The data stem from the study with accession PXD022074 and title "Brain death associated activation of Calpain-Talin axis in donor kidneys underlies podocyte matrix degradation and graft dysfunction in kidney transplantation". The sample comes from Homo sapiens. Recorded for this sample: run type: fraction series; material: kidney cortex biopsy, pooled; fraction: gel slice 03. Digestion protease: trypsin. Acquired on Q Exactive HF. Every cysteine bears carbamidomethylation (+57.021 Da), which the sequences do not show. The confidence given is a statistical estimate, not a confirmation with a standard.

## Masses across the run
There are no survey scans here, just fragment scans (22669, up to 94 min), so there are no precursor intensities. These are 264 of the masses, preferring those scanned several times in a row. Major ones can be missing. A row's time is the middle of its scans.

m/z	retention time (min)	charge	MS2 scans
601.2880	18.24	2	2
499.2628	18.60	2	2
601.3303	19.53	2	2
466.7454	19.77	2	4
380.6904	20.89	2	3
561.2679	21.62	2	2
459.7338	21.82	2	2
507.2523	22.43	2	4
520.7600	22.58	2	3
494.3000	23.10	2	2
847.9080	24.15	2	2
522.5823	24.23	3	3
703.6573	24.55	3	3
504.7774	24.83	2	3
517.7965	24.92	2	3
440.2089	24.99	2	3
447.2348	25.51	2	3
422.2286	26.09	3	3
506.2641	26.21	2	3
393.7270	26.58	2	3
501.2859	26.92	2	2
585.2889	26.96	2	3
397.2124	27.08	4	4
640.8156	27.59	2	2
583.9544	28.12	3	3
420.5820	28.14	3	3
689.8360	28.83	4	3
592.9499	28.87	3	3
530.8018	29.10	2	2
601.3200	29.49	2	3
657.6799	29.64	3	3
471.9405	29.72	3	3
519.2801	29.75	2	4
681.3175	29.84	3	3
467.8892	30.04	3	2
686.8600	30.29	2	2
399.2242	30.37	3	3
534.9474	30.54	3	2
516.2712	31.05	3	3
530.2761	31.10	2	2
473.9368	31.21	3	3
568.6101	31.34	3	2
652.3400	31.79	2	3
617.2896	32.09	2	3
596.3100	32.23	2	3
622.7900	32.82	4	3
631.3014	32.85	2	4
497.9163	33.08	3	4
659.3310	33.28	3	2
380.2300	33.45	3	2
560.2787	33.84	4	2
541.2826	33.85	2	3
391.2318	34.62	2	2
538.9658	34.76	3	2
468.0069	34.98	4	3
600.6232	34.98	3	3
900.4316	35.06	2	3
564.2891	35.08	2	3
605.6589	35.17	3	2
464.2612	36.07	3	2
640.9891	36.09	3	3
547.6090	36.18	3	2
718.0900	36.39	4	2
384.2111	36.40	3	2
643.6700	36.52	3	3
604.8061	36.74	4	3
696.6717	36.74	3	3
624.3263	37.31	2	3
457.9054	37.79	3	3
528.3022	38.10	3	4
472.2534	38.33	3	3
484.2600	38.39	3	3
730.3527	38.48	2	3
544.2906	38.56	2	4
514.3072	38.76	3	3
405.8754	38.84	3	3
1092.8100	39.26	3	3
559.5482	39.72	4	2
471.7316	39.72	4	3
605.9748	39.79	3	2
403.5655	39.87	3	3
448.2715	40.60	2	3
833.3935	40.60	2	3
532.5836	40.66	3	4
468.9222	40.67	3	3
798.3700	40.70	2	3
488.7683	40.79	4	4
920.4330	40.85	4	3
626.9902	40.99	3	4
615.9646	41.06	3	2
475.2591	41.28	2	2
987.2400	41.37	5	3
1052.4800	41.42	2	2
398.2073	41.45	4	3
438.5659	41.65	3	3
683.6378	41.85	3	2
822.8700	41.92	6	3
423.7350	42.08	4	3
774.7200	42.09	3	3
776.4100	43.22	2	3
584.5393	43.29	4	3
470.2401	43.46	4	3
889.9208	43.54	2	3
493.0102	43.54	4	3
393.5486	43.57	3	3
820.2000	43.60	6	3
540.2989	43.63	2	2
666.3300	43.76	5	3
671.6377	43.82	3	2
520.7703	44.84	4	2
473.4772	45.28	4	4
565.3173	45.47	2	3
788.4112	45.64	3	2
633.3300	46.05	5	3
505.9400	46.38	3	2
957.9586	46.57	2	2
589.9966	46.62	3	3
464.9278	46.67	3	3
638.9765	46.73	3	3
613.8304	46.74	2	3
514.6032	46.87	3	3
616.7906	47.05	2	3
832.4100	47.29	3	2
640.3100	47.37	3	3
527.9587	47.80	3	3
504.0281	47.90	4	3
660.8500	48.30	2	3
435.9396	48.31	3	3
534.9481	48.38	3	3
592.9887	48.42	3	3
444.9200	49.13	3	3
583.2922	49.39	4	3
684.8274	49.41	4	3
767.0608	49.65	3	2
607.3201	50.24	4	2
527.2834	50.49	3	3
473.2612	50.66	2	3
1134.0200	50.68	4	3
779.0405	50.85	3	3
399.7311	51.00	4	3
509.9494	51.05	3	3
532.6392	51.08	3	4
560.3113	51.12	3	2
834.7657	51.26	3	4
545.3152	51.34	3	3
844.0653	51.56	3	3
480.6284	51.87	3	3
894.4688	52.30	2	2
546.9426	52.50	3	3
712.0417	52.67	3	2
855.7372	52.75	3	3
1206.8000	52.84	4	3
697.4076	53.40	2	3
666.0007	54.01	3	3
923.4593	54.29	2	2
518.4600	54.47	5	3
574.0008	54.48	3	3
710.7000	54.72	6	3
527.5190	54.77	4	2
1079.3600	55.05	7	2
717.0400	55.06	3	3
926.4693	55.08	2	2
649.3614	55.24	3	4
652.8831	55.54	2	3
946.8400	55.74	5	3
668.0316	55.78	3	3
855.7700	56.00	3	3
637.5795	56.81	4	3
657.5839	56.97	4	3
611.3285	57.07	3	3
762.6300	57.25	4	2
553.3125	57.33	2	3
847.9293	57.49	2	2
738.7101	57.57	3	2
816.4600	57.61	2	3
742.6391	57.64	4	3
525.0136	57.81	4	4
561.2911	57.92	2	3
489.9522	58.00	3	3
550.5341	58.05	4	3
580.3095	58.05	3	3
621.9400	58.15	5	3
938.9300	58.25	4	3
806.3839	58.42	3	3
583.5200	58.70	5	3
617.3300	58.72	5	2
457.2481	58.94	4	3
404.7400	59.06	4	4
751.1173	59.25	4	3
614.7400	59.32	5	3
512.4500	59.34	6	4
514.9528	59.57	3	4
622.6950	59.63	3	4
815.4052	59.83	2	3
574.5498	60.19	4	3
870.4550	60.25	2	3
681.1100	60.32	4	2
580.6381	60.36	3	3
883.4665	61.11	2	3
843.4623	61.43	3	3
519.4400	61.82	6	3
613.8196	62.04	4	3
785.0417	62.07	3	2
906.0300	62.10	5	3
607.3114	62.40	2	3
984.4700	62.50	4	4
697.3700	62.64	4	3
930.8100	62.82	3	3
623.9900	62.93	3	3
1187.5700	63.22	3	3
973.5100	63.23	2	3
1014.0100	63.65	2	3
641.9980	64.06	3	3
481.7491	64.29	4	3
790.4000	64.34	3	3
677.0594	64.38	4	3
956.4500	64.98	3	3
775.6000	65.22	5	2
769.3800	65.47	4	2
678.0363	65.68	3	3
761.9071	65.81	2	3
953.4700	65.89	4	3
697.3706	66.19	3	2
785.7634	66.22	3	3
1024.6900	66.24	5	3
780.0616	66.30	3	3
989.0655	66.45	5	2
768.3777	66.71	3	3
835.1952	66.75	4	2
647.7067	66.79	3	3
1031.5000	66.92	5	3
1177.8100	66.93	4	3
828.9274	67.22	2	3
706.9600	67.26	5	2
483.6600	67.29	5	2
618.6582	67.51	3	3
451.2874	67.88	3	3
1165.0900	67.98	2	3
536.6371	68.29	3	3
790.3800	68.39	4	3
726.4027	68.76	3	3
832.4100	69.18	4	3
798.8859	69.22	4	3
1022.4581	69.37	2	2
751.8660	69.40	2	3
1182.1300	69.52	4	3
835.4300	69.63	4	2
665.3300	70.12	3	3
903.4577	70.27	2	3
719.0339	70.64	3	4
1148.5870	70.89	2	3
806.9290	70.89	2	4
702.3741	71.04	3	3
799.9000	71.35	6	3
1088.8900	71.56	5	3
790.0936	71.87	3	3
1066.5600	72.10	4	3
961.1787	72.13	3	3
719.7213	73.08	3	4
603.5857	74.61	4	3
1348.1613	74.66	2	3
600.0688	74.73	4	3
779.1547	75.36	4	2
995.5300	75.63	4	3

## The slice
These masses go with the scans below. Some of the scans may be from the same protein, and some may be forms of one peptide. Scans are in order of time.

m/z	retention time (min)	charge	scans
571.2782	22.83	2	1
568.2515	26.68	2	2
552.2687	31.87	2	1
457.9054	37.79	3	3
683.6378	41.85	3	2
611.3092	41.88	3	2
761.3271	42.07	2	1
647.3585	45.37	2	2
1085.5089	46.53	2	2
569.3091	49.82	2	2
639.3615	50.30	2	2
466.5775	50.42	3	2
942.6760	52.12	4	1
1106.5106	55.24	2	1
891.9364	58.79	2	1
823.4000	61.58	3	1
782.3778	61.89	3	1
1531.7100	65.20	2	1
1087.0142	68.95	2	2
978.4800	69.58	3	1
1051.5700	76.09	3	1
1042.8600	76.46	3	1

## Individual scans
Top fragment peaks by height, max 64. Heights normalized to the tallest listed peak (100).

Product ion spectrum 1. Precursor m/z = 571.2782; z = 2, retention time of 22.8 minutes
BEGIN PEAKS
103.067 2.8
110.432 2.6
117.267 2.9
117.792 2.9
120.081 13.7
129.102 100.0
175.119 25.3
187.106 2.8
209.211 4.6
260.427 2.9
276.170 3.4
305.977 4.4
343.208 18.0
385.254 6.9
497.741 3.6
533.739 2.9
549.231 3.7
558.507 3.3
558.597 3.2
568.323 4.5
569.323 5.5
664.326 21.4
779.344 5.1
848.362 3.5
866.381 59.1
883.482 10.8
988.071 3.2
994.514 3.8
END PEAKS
What each peak is: 175.12 y1, 779.34 y7, 866.38 y8, 497.74 y9 2+, 276.17 b2, 664.33 b6, 848.36 y8-H2O, 187.11 SV internal, 120.08 immonium F
Sequences that fit:
1. FKSDSVTSDR (0.99)
From: Cubilin (CUBN, O60494)

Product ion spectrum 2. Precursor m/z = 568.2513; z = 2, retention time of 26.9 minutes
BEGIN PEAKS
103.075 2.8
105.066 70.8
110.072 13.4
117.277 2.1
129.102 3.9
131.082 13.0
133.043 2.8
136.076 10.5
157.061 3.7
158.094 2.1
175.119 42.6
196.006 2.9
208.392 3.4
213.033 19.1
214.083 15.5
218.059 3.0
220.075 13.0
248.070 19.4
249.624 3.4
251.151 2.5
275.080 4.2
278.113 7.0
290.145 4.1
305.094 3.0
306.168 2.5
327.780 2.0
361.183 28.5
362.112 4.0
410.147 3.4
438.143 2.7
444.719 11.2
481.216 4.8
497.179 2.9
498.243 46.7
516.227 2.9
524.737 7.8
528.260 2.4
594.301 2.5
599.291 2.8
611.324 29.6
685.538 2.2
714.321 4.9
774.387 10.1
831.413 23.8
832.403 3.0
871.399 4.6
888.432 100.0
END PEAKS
What each peak is: 175.12 y1, 290.15 y2, 361.18 y3, 498.24 y4, 611.32 y5, 306.17 y5 2+, 774.39 y6, 831.41 y7, 888.43 y8, 444.72 y8 2+, 524.74 y9 2+, 248.07 b2, 305.09 b3, 362.11 b4, 158.09 y1-NH3, 481.22 y4-NH3, 594.30 y5-NH3, 871.40 y8-NH3, 516.23 y9-NH3 2+, 220.08 a2, 218.06 CG internal, 251.15 LH internal, 275.08 CGG internal, 278.11 GGY internal, 438.14 CGGY internal, 110.07 immonium H, 133.04 immonium C(cam), 136.08 immonium Y
Sequences that fit:
1. SCGGYLHADR (0.99)
From: Cubilin (CUBN, O60494)

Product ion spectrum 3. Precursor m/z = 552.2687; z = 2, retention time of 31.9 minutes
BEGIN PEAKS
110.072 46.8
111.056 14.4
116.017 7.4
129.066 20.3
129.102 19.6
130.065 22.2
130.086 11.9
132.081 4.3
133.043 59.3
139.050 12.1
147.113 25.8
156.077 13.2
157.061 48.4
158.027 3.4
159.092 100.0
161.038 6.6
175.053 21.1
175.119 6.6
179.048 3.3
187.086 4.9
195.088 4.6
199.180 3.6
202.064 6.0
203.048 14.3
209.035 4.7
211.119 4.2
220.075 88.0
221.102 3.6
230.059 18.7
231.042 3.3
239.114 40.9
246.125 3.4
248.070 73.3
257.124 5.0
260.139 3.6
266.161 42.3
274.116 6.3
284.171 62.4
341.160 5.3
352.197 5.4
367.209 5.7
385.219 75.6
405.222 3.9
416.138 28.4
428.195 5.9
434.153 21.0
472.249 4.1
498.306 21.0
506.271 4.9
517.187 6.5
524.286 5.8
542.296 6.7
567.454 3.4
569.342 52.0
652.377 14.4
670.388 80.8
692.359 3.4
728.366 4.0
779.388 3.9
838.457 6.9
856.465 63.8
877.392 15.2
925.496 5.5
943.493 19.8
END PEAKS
What each peak is: 147.11 y1, 284.17 y2, 385.22 y3, 498.31 y4, 569.34 y5, 670.39 y6, 856.47 y7, 943.49 y8, 472.25 y8 2+, 248.07 b2, 434.15 b3, 129.10 y1-H2O, 130.09 y1-NH3, 266.16 y2-H2O, 367.21 y3-H2O, 652.38 y6-H2O, 838.46 y7-H2O, 925.50 y8-H2O, 230.06 b2-H2O, 416.14 b3-H2O, 517.19 b4-H2O, 133.04 a1, 220.08 a2, 211.12 TH-CO internal, 221.10 TH-H2O internal, 239.11 TH internal, 246.13 SW-CO internal, 274.12 SW internal, 352.20 ITH internal, 110.07 immonium H, 159.09 immonium W
Sequences that fit:
1. CSWTAITHK (0.99)
From: Cubilin (CUBN, O60494)

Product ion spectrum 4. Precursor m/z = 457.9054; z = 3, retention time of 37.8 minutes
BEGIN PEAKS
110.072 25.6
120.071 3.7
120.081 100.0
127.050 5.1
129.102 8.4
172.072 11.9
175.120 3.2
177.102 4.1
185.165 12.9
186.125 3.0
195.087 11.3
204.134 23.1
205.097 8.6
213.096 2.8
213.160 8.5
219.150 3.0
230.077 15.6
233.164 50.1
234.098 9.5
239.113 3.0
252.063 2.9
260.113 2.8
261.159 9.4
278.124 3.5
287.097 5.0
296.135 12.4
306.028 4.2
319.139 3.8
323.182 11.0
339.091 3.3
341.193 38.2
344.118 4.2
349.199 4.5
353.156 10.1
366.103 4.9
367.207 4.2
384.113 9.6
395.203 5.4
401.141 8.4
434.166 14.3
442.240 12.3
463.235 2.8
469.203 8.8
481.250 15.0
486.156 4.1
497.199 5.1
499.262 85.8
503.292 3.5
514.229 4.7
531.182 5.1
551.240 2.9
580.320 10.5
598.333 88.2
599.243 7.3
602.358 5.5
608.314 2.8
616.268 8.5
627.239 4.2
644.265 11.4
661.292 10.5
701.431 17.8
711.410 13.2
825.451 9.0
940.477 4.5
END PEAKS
What each peak is: 204.13 y2, 341.19 y3, 442.24 y4, 499.26 y5, 598.33 y6, 711.41 y7, 825.45 y8, 940.48 y9, 261.16 b2, 661.29 b6, 129.10 y1-H2O, 186.13 y2-H2O, 323.18 y3-H2O, 481.25 y5-H2O, 580.32 y6-H2O, 644.27 b6-NH3, 233.16 a2, 172.07 GN internal, 177.10 FG-CO internal, 185.17 IV-CO internal, 195.09 HG internal, 205.10 FG internal, 213.16 IV internal, 230.08 ND internal, 239.11 TH internal, 278.12 GTH-H2O internal, 287.10 GND internal, 296.14 GTH internal, 319.14 FGN internal, 344.12 NDN internal, 353.16 GTHG internal, 395.20 VGTH internal, 401.14 GNDN internal, 434.17 FGND internal, 110.07 immonium H, 120.08 immonium F
Sequences that fit:
1. IFGNDNIVGTHGK (0.99)
From: Cubilin (CUBN, O60494)

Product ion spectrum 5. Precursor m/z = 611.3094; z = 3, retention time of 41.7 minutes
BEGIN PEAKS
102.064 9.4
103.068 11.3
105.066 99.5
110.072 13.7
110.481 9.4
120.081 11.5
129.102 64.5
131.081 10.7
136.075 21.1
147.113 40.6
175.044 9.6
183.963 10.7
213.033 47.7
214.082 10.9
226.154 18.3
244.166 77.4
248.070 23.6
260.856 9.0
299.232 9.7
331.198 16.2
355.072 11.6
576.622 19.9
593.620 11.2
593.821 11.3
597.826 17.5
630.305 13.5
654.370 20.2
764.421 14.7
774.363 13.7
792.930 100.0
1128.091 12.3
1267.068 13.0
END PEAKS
Compared with scan 2, this peptide measures about 696.42 Da heavier. The peaks in common include scan 2's b2. Moved by the same mass, divided by the ion's charge: scan 2's y5 2+ to 654.37 (y12 2+ here), y8 2+ to 792.93 (y15 2+ here).
What each peak is: 147.11 y1, 244.17 y2, 331.20 y3, 654.37 y12 2+, 764.42 y14 2+, 792.93 y15 2+, 248.07 b2, 129.10 y1-H2O, 226.15 y2-H2O, 110.07 immonium H, 136.08 immonium Y
Sequences that fit:
1. SCGGYLHADRGIITSPK (0.90)
From: Cubilin (CUBN, O60494)

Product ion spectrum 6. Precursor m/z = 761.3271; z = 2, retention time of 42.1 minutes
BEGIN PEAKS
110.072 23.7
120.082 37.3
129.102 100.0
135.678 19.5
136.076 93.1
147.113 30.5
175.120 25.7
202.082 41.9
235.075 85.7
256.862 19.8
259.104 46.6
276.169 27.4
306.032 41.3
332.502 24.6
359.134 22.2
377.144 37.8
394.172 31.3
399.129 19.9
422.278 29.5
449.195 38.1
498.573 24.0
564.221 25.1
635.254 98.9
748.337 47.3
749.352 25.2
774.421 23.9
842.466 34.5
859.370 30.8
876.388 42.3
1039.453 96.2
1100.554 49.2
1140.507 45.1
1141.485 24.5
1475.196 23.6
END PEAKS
What each peak is: 175.12 y1, 449.20 y3, 564.22 y4, 635.25 y5, 748.34 y6, 876.39 y7, 1039.45 y8, 1140.51 y9, 235.08 b2, 859.37 y7-NH3, 120.08 immonium F, 136.08 immonium Y
Sequences that fit:
1. M[+15.9949]SFTYQIADCNR (0.99)
From: Cubilin (CUBN, O60494)

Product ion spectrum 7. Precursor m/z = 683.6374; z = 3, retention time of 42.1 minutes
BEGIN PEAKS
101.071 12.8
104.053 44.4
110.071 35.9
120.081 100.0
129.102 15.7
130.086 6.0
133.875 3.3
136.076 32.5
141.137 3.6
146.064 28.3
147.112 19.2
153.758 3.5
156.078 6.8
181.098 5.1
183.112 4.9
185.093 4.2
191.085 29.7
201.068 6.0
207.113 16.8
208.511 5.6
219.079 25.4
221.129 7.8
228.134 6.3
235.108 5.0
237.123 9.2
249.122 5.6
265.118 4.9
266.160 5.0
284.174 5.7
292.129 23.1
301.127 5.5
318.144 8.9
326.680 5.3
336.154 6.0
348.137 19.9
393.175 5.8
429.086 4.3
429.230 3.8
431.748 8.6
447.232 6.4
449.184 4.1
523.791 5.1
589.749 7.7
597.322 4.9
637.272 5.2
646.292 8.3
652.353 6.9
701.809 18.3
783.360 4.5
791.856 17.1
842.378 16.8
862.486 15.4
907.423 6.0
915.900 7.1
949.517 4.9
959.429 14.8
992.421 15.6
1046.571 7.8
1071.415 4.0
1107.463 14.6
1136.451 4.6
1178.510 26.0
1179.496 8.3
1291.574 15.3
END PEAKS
What each peak is: 147.11 y1, 284.17 y2, 447.23 y3, 992.42 y7, 1107.46 y8, 1178.51 y9, 589.75 y9 2+, 1291.57 y10, 646.29 y10 2+, 791.86 y12 2+, 842.38 y13 2+, 915.90 y14 2+, 959.43 y15 2+, 219.08 b2, 129.10 y1-H2O, 130.09 y1-NH3, 266.16 y2-H2O, 701.81 y11-NH3 2+, 201.07 b2-H2O, 348.14 b3-H2O, 449.18 b4-H2O, 191.09 a2, 207.11 SF-CO internal, 221.13 FT-CO internal, 235.11 SF internal, 237.12 TY-CO internal, 249.12 FT internal, 265.12 TY internal, 292.13 YQ internal, 301.13 YH internal, 318.14 SFT-H2O internal, 336.15 SFT internal, 393.18 TYQ internal, 101.07 immonium Q, 104.05 immonium M, 110.07 immonium H, 120.08 immonium F, 136.08 immonium Y
Sequences that fit:
1. MSFTYQIADCNRDYHK (0.99)
From: Cubilin (CUBN, O60494)

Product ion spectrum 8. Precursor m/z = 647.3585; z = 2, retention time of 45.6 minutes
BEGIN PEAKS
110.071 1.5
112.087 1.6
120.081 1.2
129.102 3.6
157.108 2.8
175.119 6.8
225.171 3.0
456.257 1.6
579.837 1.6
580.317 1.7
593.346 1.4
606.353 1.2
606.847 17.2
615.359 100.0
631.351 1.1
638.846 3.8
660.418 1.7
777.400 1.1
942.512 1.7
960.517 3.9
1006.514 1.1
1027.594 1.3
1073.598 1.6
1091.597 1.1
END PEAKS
What each peak is: 175.12 y1, 631.35 b5, 1006.51 b8, 157.11 y1-H2O, 942.51 b8-CH4SO, 615.36 prec-CH4SO 2+, 638.85 prec-NH3 2+, 112.09 immonium R-NH3, 120.08 immonium F
Sequences that fit:
1. RITLM[+15.9949]FNNLR (0.90)
From: Cubilin (CUBN, O60494)

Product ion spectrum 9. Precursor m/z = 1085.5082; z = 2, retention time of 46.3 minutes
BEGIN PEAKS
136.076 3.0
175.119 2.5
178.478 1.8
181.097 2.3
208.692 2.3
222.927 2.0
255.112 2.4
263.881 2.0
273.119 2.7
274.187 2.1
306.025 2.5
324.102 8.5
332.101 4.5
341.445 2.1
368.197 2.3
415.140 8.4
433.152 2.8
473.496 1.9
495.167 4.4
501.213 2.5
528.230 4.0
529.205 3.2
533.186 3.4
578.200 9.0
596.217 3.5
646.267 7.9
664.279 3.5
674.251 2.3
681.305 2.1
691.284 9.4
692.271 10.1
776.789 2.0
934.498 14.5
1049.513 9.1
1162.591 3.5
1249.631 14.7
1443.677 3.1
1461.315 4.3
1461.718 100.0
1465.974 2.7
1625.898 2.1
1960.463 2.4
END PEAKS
What each peak is: 175.12 y1, 274.19 y2, 934.50 y9, 1049.51 y10, 1162.59 y11, 1249.63 y12, 1461.72 y14, 324.10 b2, 495.17 b4, 596.22 b5, 578.20 b5-H2O, 691.28 b6-H2O, 692.27 b6-NH3, 273.12 GNT internal, 332.10 CGN internal, 433.15 CGNT internal, 528.23 PDSID internal, 136.08 immonium Y
Sequences that fit:
1. YCGNTIPDSIDTSSNTAVVR (0.99)
From: Cubilin (CUBN, O60494)

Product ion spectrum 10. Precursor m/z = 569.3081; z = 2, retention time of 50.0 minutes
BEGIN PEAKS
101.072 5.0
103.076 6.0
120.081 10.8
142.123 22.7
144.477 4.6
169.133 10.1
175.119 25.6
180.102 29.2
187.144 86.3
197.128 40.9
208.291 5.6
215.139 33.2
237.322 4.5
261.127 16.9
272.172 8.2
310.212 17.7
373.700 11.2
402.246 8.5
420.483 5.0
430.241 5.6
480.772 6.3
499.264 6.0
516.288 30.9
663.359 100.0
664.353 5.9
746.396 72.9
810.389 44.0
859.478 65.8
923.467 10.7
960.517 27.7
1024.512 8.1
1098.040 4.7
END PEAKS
What each peak is: 175.12 y1, 402.25 y3, 516.29 y4, 663.36 y5, 810.39 y6, 923.47 y7, 1024.51 y8, 215.14 b2, 499.26 y4-NH3, 746.40 y6-CH4SO, 859.48 y7-CH4SO, 197.13 b2-H2O, 310.21 b3-H2O, 187.14 a2, 261.13 LM[+15.9949] internal, 120.08 immonium F
Sequences that fit:
1. ITLM[+15.9949]FNNLR (0.99)
From: Cubilin (CUBN, O60494)

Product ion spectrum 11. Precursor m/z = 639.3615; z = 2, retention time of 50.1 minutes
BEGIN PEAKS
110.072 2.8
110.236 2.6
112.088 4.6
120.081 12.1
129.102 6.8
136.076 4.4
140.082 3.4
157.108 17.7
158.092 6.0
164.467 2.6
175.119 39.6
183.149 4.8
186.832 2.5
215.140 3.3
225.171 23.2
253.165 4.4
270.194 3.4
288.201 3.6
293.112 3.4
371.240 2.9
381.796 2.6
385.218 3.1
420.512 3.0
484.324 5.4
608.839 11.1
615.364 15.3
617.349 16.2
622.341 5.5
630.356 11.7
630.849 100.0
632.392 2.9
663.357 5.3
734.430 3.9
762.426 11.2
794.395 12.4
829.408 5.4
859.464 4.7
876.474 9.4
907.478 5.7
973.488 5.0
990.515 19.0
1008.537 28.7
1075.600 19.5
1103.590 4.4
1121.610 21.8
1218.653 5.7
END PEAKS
Against scan 8, this peptide measures about 15.99 Da lighter. Shared peaks include scan 8's y1. Shifted by that mass: that scan's b5 to 615.36, b8 to 990.52.
What each peak is: 175.12 y1, 288.20 y2, 663.36 y5, 794.40 y6, 907.48 y7, 1008.54 y8, 1121.61 y9, 270.19 b2, 371.24 b3, 484.32 b4, 615.36 b5, 762.43 b6, 876.47 b7, 990.52 b8, 1103.59 b9, 157.11 y1-H2O, 158.09 y1-NH3, 385.22 y3-NH3, 253.17 b2-NH3, 973.49 b8-NH3, 1075.60 a9, 630.36 prec-H2O 2+, 630.85 prec-NH3 2+, 215.14 IT internal, 112.09 immonium R-NH3, 120.08 immonium F
Sequences that fit:
1. RITLMFNNLR (0.99)
From: Cubilin (CUBN, O60494)

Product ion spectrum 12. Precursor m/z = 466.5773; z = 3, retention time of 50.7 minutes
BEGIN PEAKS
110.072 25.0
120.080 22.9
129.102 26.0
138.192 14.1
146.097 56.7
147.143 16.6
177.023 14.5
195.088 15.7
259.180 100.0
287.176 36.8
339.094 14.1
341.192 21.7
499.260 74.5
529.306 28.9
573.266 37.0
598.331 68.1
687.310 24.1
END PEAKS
Compared with scan 4, this peptide measures about 26.02 Da heavier. Recurring here: that scan's y3, y5 and y6. Moved by the same mass: scan 4's b2 to 287.18, b6 to 687.31.
What each peak is: 341.19 y3, 499.26 y5, 598.33 y6, 287.18 b2, 573.27 b5, 687.31 b6, 129.10 y1-H2O, 259.18 a2, 195.09 HG internal, 110.07 immonium H, 120.08 immonium F
Sequences that fit:
1. [+26.0157]-IFGNDNIVGTHGK (0.85)
From: Cubilin (CUBN, O60494)

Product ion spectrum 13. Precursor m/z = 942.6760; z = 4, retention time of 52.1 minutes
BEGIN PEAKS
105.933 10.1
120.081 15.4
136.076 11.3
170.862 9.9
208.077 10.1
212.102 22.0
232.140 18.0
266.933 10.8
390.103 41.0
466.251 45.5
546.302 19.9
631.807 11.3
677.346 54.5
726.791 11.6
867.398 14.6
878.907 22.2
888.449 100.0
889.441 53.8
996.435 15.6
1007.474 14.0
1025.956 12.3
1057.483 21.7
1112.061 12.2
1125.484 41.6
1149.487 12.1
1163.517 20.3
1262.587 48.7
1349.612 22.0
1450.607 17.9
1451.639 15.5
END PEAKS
What each peak is: 232.14 y2, 466.25 y4, 677.35 y6, 888.45 y8, 1262.59 y11, 631.81 y11 2+, 546.30 b4, 867.40 b7, 996.44 b8, 1125.48 b9, 212.10 PN internal, 390.10 CGGD internal, 120.08 immonium F, 136.08 immonium Y
Sequences that fit:
1. LRFESSM[+15.9949]EECGGDLQGSIGTFTSPNYPNPNPHGR (0.90)
From: Cubilin (CUBN, O60494)

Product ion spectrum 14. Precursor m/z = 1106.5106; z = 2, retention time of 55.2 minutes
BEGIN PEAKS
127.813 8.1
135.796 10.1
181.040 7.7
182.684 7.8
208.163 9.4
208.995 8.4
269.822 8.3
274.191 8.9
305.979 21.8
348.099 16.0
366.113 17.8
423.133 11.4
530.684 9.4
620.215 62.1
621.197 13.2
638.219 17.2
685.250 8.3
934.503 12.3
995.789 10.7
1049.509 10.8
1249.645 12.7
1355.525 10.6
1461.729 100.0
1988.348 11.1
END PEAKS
What each peak is: 274.19 y2, 934.50 y9, 1049.51 y10, 1249.65 y12, 1461.73 y14, 366.11 b2, 423.13 b3, 638.22 b5, 348.10 b2-H2O, 620.22 b5-H2O, 621.20 b5-NH3
Sequences that fit:
1. [+42.0106]-YCGNTIPDSIDTSSNTAVVR (0.40)
From: Cubilin (CUBN, O60494), if the peptide is right

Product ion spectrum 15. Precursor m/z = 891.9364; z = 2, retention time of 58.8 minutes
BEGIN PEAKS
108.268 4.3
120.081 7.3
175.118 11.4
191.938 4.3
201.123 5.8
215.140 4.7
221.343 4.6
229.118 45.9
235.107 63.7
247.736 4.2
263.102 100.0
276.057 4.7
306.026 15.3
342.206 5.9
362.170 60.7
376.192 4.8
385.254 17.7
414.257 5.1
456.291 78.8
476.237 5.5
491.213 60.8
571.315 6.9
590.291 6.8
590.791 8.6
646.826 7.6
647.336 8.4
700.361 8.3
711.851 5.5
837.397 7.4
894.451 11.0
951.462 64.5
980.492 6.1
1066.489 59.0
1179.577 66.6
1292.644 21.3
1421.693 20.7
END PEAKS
What each peak is: 175.12 y1, 385.25 y3, 456.29 y4, 571.32 y5, 700.36 y6, 894.45 y8, 951.46 y9, 476.24 y9 2+, 1066.49 y10, 1179.58 y11, 590.29 y11 2+, 1292.64 y12, 646.83 y12 2+, 1421.69 y13, 263.10 b2, 362.17 b3, 491.21 b4, 235.11 a2, 201.12 VE-CO internal, 229.12 VE internal, 120.08 immonium F, 590.79 y11 2+ 13C
Sequences that fit:
1. DFVEILDGGHEDAPLR (0.99)
From: Cubilin (CUBN, O60494)

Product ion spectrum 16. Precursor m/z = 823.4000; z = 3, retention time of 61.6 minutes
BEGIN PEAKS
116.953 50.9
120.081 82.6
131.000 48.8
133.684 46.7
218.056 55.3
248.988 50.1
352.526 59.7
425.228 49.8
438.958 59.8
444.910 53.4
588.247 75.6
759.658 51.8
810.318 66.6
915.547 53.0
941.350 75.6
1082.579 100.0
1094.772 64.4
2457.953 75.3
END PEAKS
What each peak is: 1082.58 y10, 810.32 b7, 941.35 b8, 588.25 b10 2+, 120.08 immonium F
Sequences that fit:
1. GRYCGTDMPHPITSFSSALTLR via the M+1 peak (0.60)
From: Cubilin (CUBN, O60494), if the peptide is right

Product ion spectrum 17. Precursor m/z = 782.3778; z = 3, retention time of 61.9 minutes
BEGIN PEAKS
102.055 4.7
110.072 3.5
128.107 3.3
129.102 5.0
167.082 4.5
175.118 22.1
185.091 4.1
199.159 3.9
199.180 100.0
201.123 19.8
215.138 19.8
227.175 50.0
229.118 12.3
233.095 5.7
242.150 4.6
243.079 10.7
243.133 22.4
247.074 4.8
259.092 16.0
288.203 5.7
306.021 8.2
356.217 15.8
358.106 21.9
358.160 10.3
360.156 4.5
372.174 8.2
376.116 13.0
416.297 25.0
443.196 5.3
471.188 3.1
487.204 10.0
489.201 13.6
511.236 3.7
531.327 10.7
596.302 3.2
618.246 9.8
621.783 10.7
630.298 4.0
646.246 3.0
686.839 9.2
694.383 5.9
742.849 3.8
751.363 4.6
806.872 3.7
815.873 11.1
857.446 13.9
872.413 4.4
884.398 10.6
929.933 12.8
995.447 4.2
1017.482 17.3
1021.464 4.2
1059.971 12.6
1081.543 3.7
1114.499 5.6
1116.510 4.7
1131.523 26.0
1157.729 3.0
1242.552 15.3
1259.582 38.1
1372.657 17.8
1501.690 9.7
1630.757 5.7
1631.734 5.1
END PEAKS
What each peak is: 175.12 y1, 288.20 y2, 416.30 y3, 531.33 y4, 694.38 y5, 857.45 y6, 1017.48 y7, 1131.52 y8, 1259.58 y9, 630.30 y9 2+, 1372.66 y10, 686.84 y10 2+, 1501.69 y11, 751.36 y11 2+, 1630.76 y12, 815.87 y12 2+, 872.41 y13 2+, 929.93 y14 2+, 995.45 y15 2+, 1059.97 y16 2+, 1116.51 y17 2+, 227.18 b2, 356.22 b3, 1114.50 y8-NH3, 1242.55 y9-NH3, 621.78 y9-NH3 2+, 742.85 y11-NH3 2+, 806.87 y12-H2O 2+, 199.18 a2, 201.12 DI-CO internal, 215.14 LE-CO internal, 229.12 DI internal, 242.15 IQ internal, 243.13 LE internal, 247.07 MD internal, 259.09 EE internal, 358.11 EMD-H2O internal, 358.16 DIE internal, 360.16 MDI internal, 372.17 IEE internal, 376.12 EMD internal, 487.20 DIEE internal, 489.20 LEMD internal, 102.06 immonium E
Sequences that fit:
1. ILEMDIEEIQNCYYDKLR (0.99)
From: Cubilin (CUBN, O60494)

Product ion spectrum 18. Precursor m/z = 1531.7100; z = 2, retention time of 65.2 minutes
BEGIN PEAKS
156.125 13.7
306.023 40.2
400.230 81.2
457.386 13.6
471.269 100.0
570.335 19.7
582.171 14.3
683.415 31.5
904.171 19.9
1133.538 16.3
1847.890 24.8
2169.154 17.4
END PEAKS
What each peak is: 400.23 y4, 471.27 y5, 570.34 y6, 683.42 y7, 1847.89 y16, 1133.54 y20 2+
Sequences that fit:
1. GSFTSPGYPGTYPN[+0.9840]NTYCEWVLVAPAGR (0.30)
2. GSFTSPGYPGTYPNN[+0.9840]TYCEWVLVAPAGR (0.30)
From: Cubilin (CUBN, O60494), if the peptide is right

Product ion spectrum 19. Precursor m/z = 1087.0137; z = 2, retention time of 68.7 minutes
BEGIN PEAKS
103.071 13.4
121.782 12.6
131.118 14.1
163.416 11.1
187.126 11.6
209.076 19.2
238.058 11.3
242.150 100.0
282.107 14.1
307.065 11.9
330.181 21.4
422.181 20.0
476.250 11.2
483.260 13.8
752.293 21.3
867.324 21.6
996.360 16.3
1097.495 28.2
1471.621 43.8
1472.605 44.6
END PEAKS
What each peak is: 422.18 y3, 752.29 y6, 867.32 y7, 996.36 y8, 1471.62 y12, 242.15 b2, 476.25 QLSF internal
Sequences that fit:
1. LQLSFISFQLEDSQDCSR (0.90)
From: Cubilin (CUBN, O60494)

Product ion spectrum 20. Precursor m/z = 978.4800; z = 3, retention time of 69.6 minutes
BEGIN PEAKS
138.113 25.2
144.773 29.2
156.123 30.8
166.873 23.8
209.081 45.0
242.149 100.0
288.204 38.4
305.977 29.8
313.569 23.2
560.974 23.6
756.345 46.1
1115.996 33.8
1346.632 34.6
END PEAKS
What each peak is: 288.20 y2, 756.35 y12 2+, 1116.00 y18 2+, 242.15 b2
Sequences that fit:
1. LQLSFISFQLEDSQDCSRDFVEIR via the M+1 peak (0.60)
From: Cubilin (CUBN, O60494), if the peptide is right

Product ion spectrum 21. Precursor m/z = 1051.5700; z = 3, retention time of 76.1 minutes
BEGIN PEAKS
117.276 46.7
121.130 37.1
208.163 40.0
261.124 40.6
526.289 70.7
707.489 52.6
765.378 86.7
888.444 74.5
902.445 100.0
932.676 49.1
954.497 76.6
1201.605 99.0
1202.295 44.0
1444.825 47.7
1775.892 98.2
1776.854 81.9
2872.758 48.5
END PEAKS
What each peak is: 765.38 y6, 902.45 y7, 1201.61 y9, 1775.89 y14, 888.44 y14 2+, 954.50 b9, 526.29 b10 2+, 261.12 PY internal
Sequences that fit:
1. LCGPSKPTLPLVIPYSQVWIHFVTNER via the M+1 peak (0.60)
From: Cubilin (CUBN, O60494), if the peptide is right

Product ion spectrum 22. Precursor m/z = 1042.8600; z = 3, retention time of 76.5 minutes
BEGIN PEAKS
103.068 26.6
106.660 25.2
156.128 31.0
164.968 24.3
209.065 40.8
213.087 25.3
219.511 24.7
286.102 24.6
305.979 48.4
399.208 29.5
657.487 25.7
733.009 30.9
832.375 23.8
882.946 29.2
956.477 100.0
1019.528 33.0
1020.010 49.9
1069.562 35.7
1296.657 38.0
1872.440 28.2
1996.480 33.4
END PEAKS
What each peak is: 399.21 y3, 956.48 y8, 1069.56 y9, 1019.53 y18 2+
Sequences that fit:
1. VDCTWLIQAPDSTVELNILSLDIESHR via the M+2 peak (0.50)
2. VDCTWLIQAPDSTVELN[+0.9840]ILSLDIESHR via the M+1 peak (0.05)
A deamidated peptide is hard to tell from a heavier isotope of the unmodified one.
From: Cubilin (CUBN, O60494), if the peptide is right

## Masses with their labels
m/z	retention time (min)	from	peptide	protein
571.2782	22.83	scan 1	FKSDSVTSDR	CUBN
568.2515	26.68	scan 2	SCGGYLHADR	CUBN
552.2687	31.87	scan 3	CSWTAITHK	CUBN
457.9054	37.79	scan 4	IFGNDNIVGTHGK	CUBN
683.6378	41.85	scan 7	MSFTYQIADCNRDYHK	CUBN
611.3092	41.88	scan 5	SCGGYLHADRGIITSPK	CUBN
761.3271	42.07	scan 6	M[+15.9949]SFTYQIADCNR	CUBN
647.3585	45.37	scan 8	RITLM[+15.9949]FNNLR	CUBN
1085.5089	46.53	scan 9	YCGNTIPDSIDTSSNTAVVR	CUBN
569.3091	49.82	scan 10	ITLM[+15.9949]FNNLR	CUBN
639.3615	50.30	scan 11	RITLMFNNLR	CUBN
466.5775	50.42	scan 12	[+26.0157]-IFGNDNIVGTHGK	CUBN
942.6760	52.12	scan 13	LRFESSM[+15.9949]EECGGDLQGSIGTFTSPNYPNPNPHGR	CUBN
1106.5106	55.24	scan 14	[+42.0106]-YCGNTIPDSIDTSSNTAVVR (only a guess)	CUBN, if the peptide is right
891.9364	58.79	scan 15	DFVEILDGGHEDAPLR	CUBN
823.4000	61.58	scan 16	GRYCGTDMPHPITSFSSALTLR via the M+1 peak (uncertain)	CUBN, if the peptide is right
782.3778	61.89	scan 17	ILEMDIEEIQNCYYDKLR	CUBN
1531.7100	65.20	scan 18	GSFTSPGYPGTYPN[+0.9840]NTYCEWVLVAPAGR (only a guess)	CUBN, if the peptide is right
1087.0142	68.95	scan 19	LQLSFISFQLEDSQDCSR	CUBN
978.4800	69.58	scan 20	LQLSFISFQLEDSQDCSRDFVEIR via the M+1 peak (uncertain)	CUBN, if the peptide is right
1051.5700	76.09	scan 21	LCGPSKPTLPLVIPYSQVWIHFVTNER via the M+1 peak (uncertain)	CUBN, if the peptide is right
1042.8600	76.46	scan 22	VDCTWLIQAPDSTVELNILSLDIESHR via the M+2 peak (only a guess)	CUBN, if the peptide is right

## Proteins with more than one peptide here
- Scans 1, 2, 3, 4, 5, 6, 7, 8, 9, 10, 11, 12, 13, 15, 17 and 19: 14 peptides of Cubilin (CUBN, O60494). These scans cover residues 1678-1693, 1776-1793, 1850-1862, 1894-1911, 2091-2107, 2410-2429, 2443-2476, 2489-2498, 2831-2839, 3386-3401 and 3489-3498 of its 3623 residues. Scans 14, 16, 18, 20, 21 and 22 may belong here too.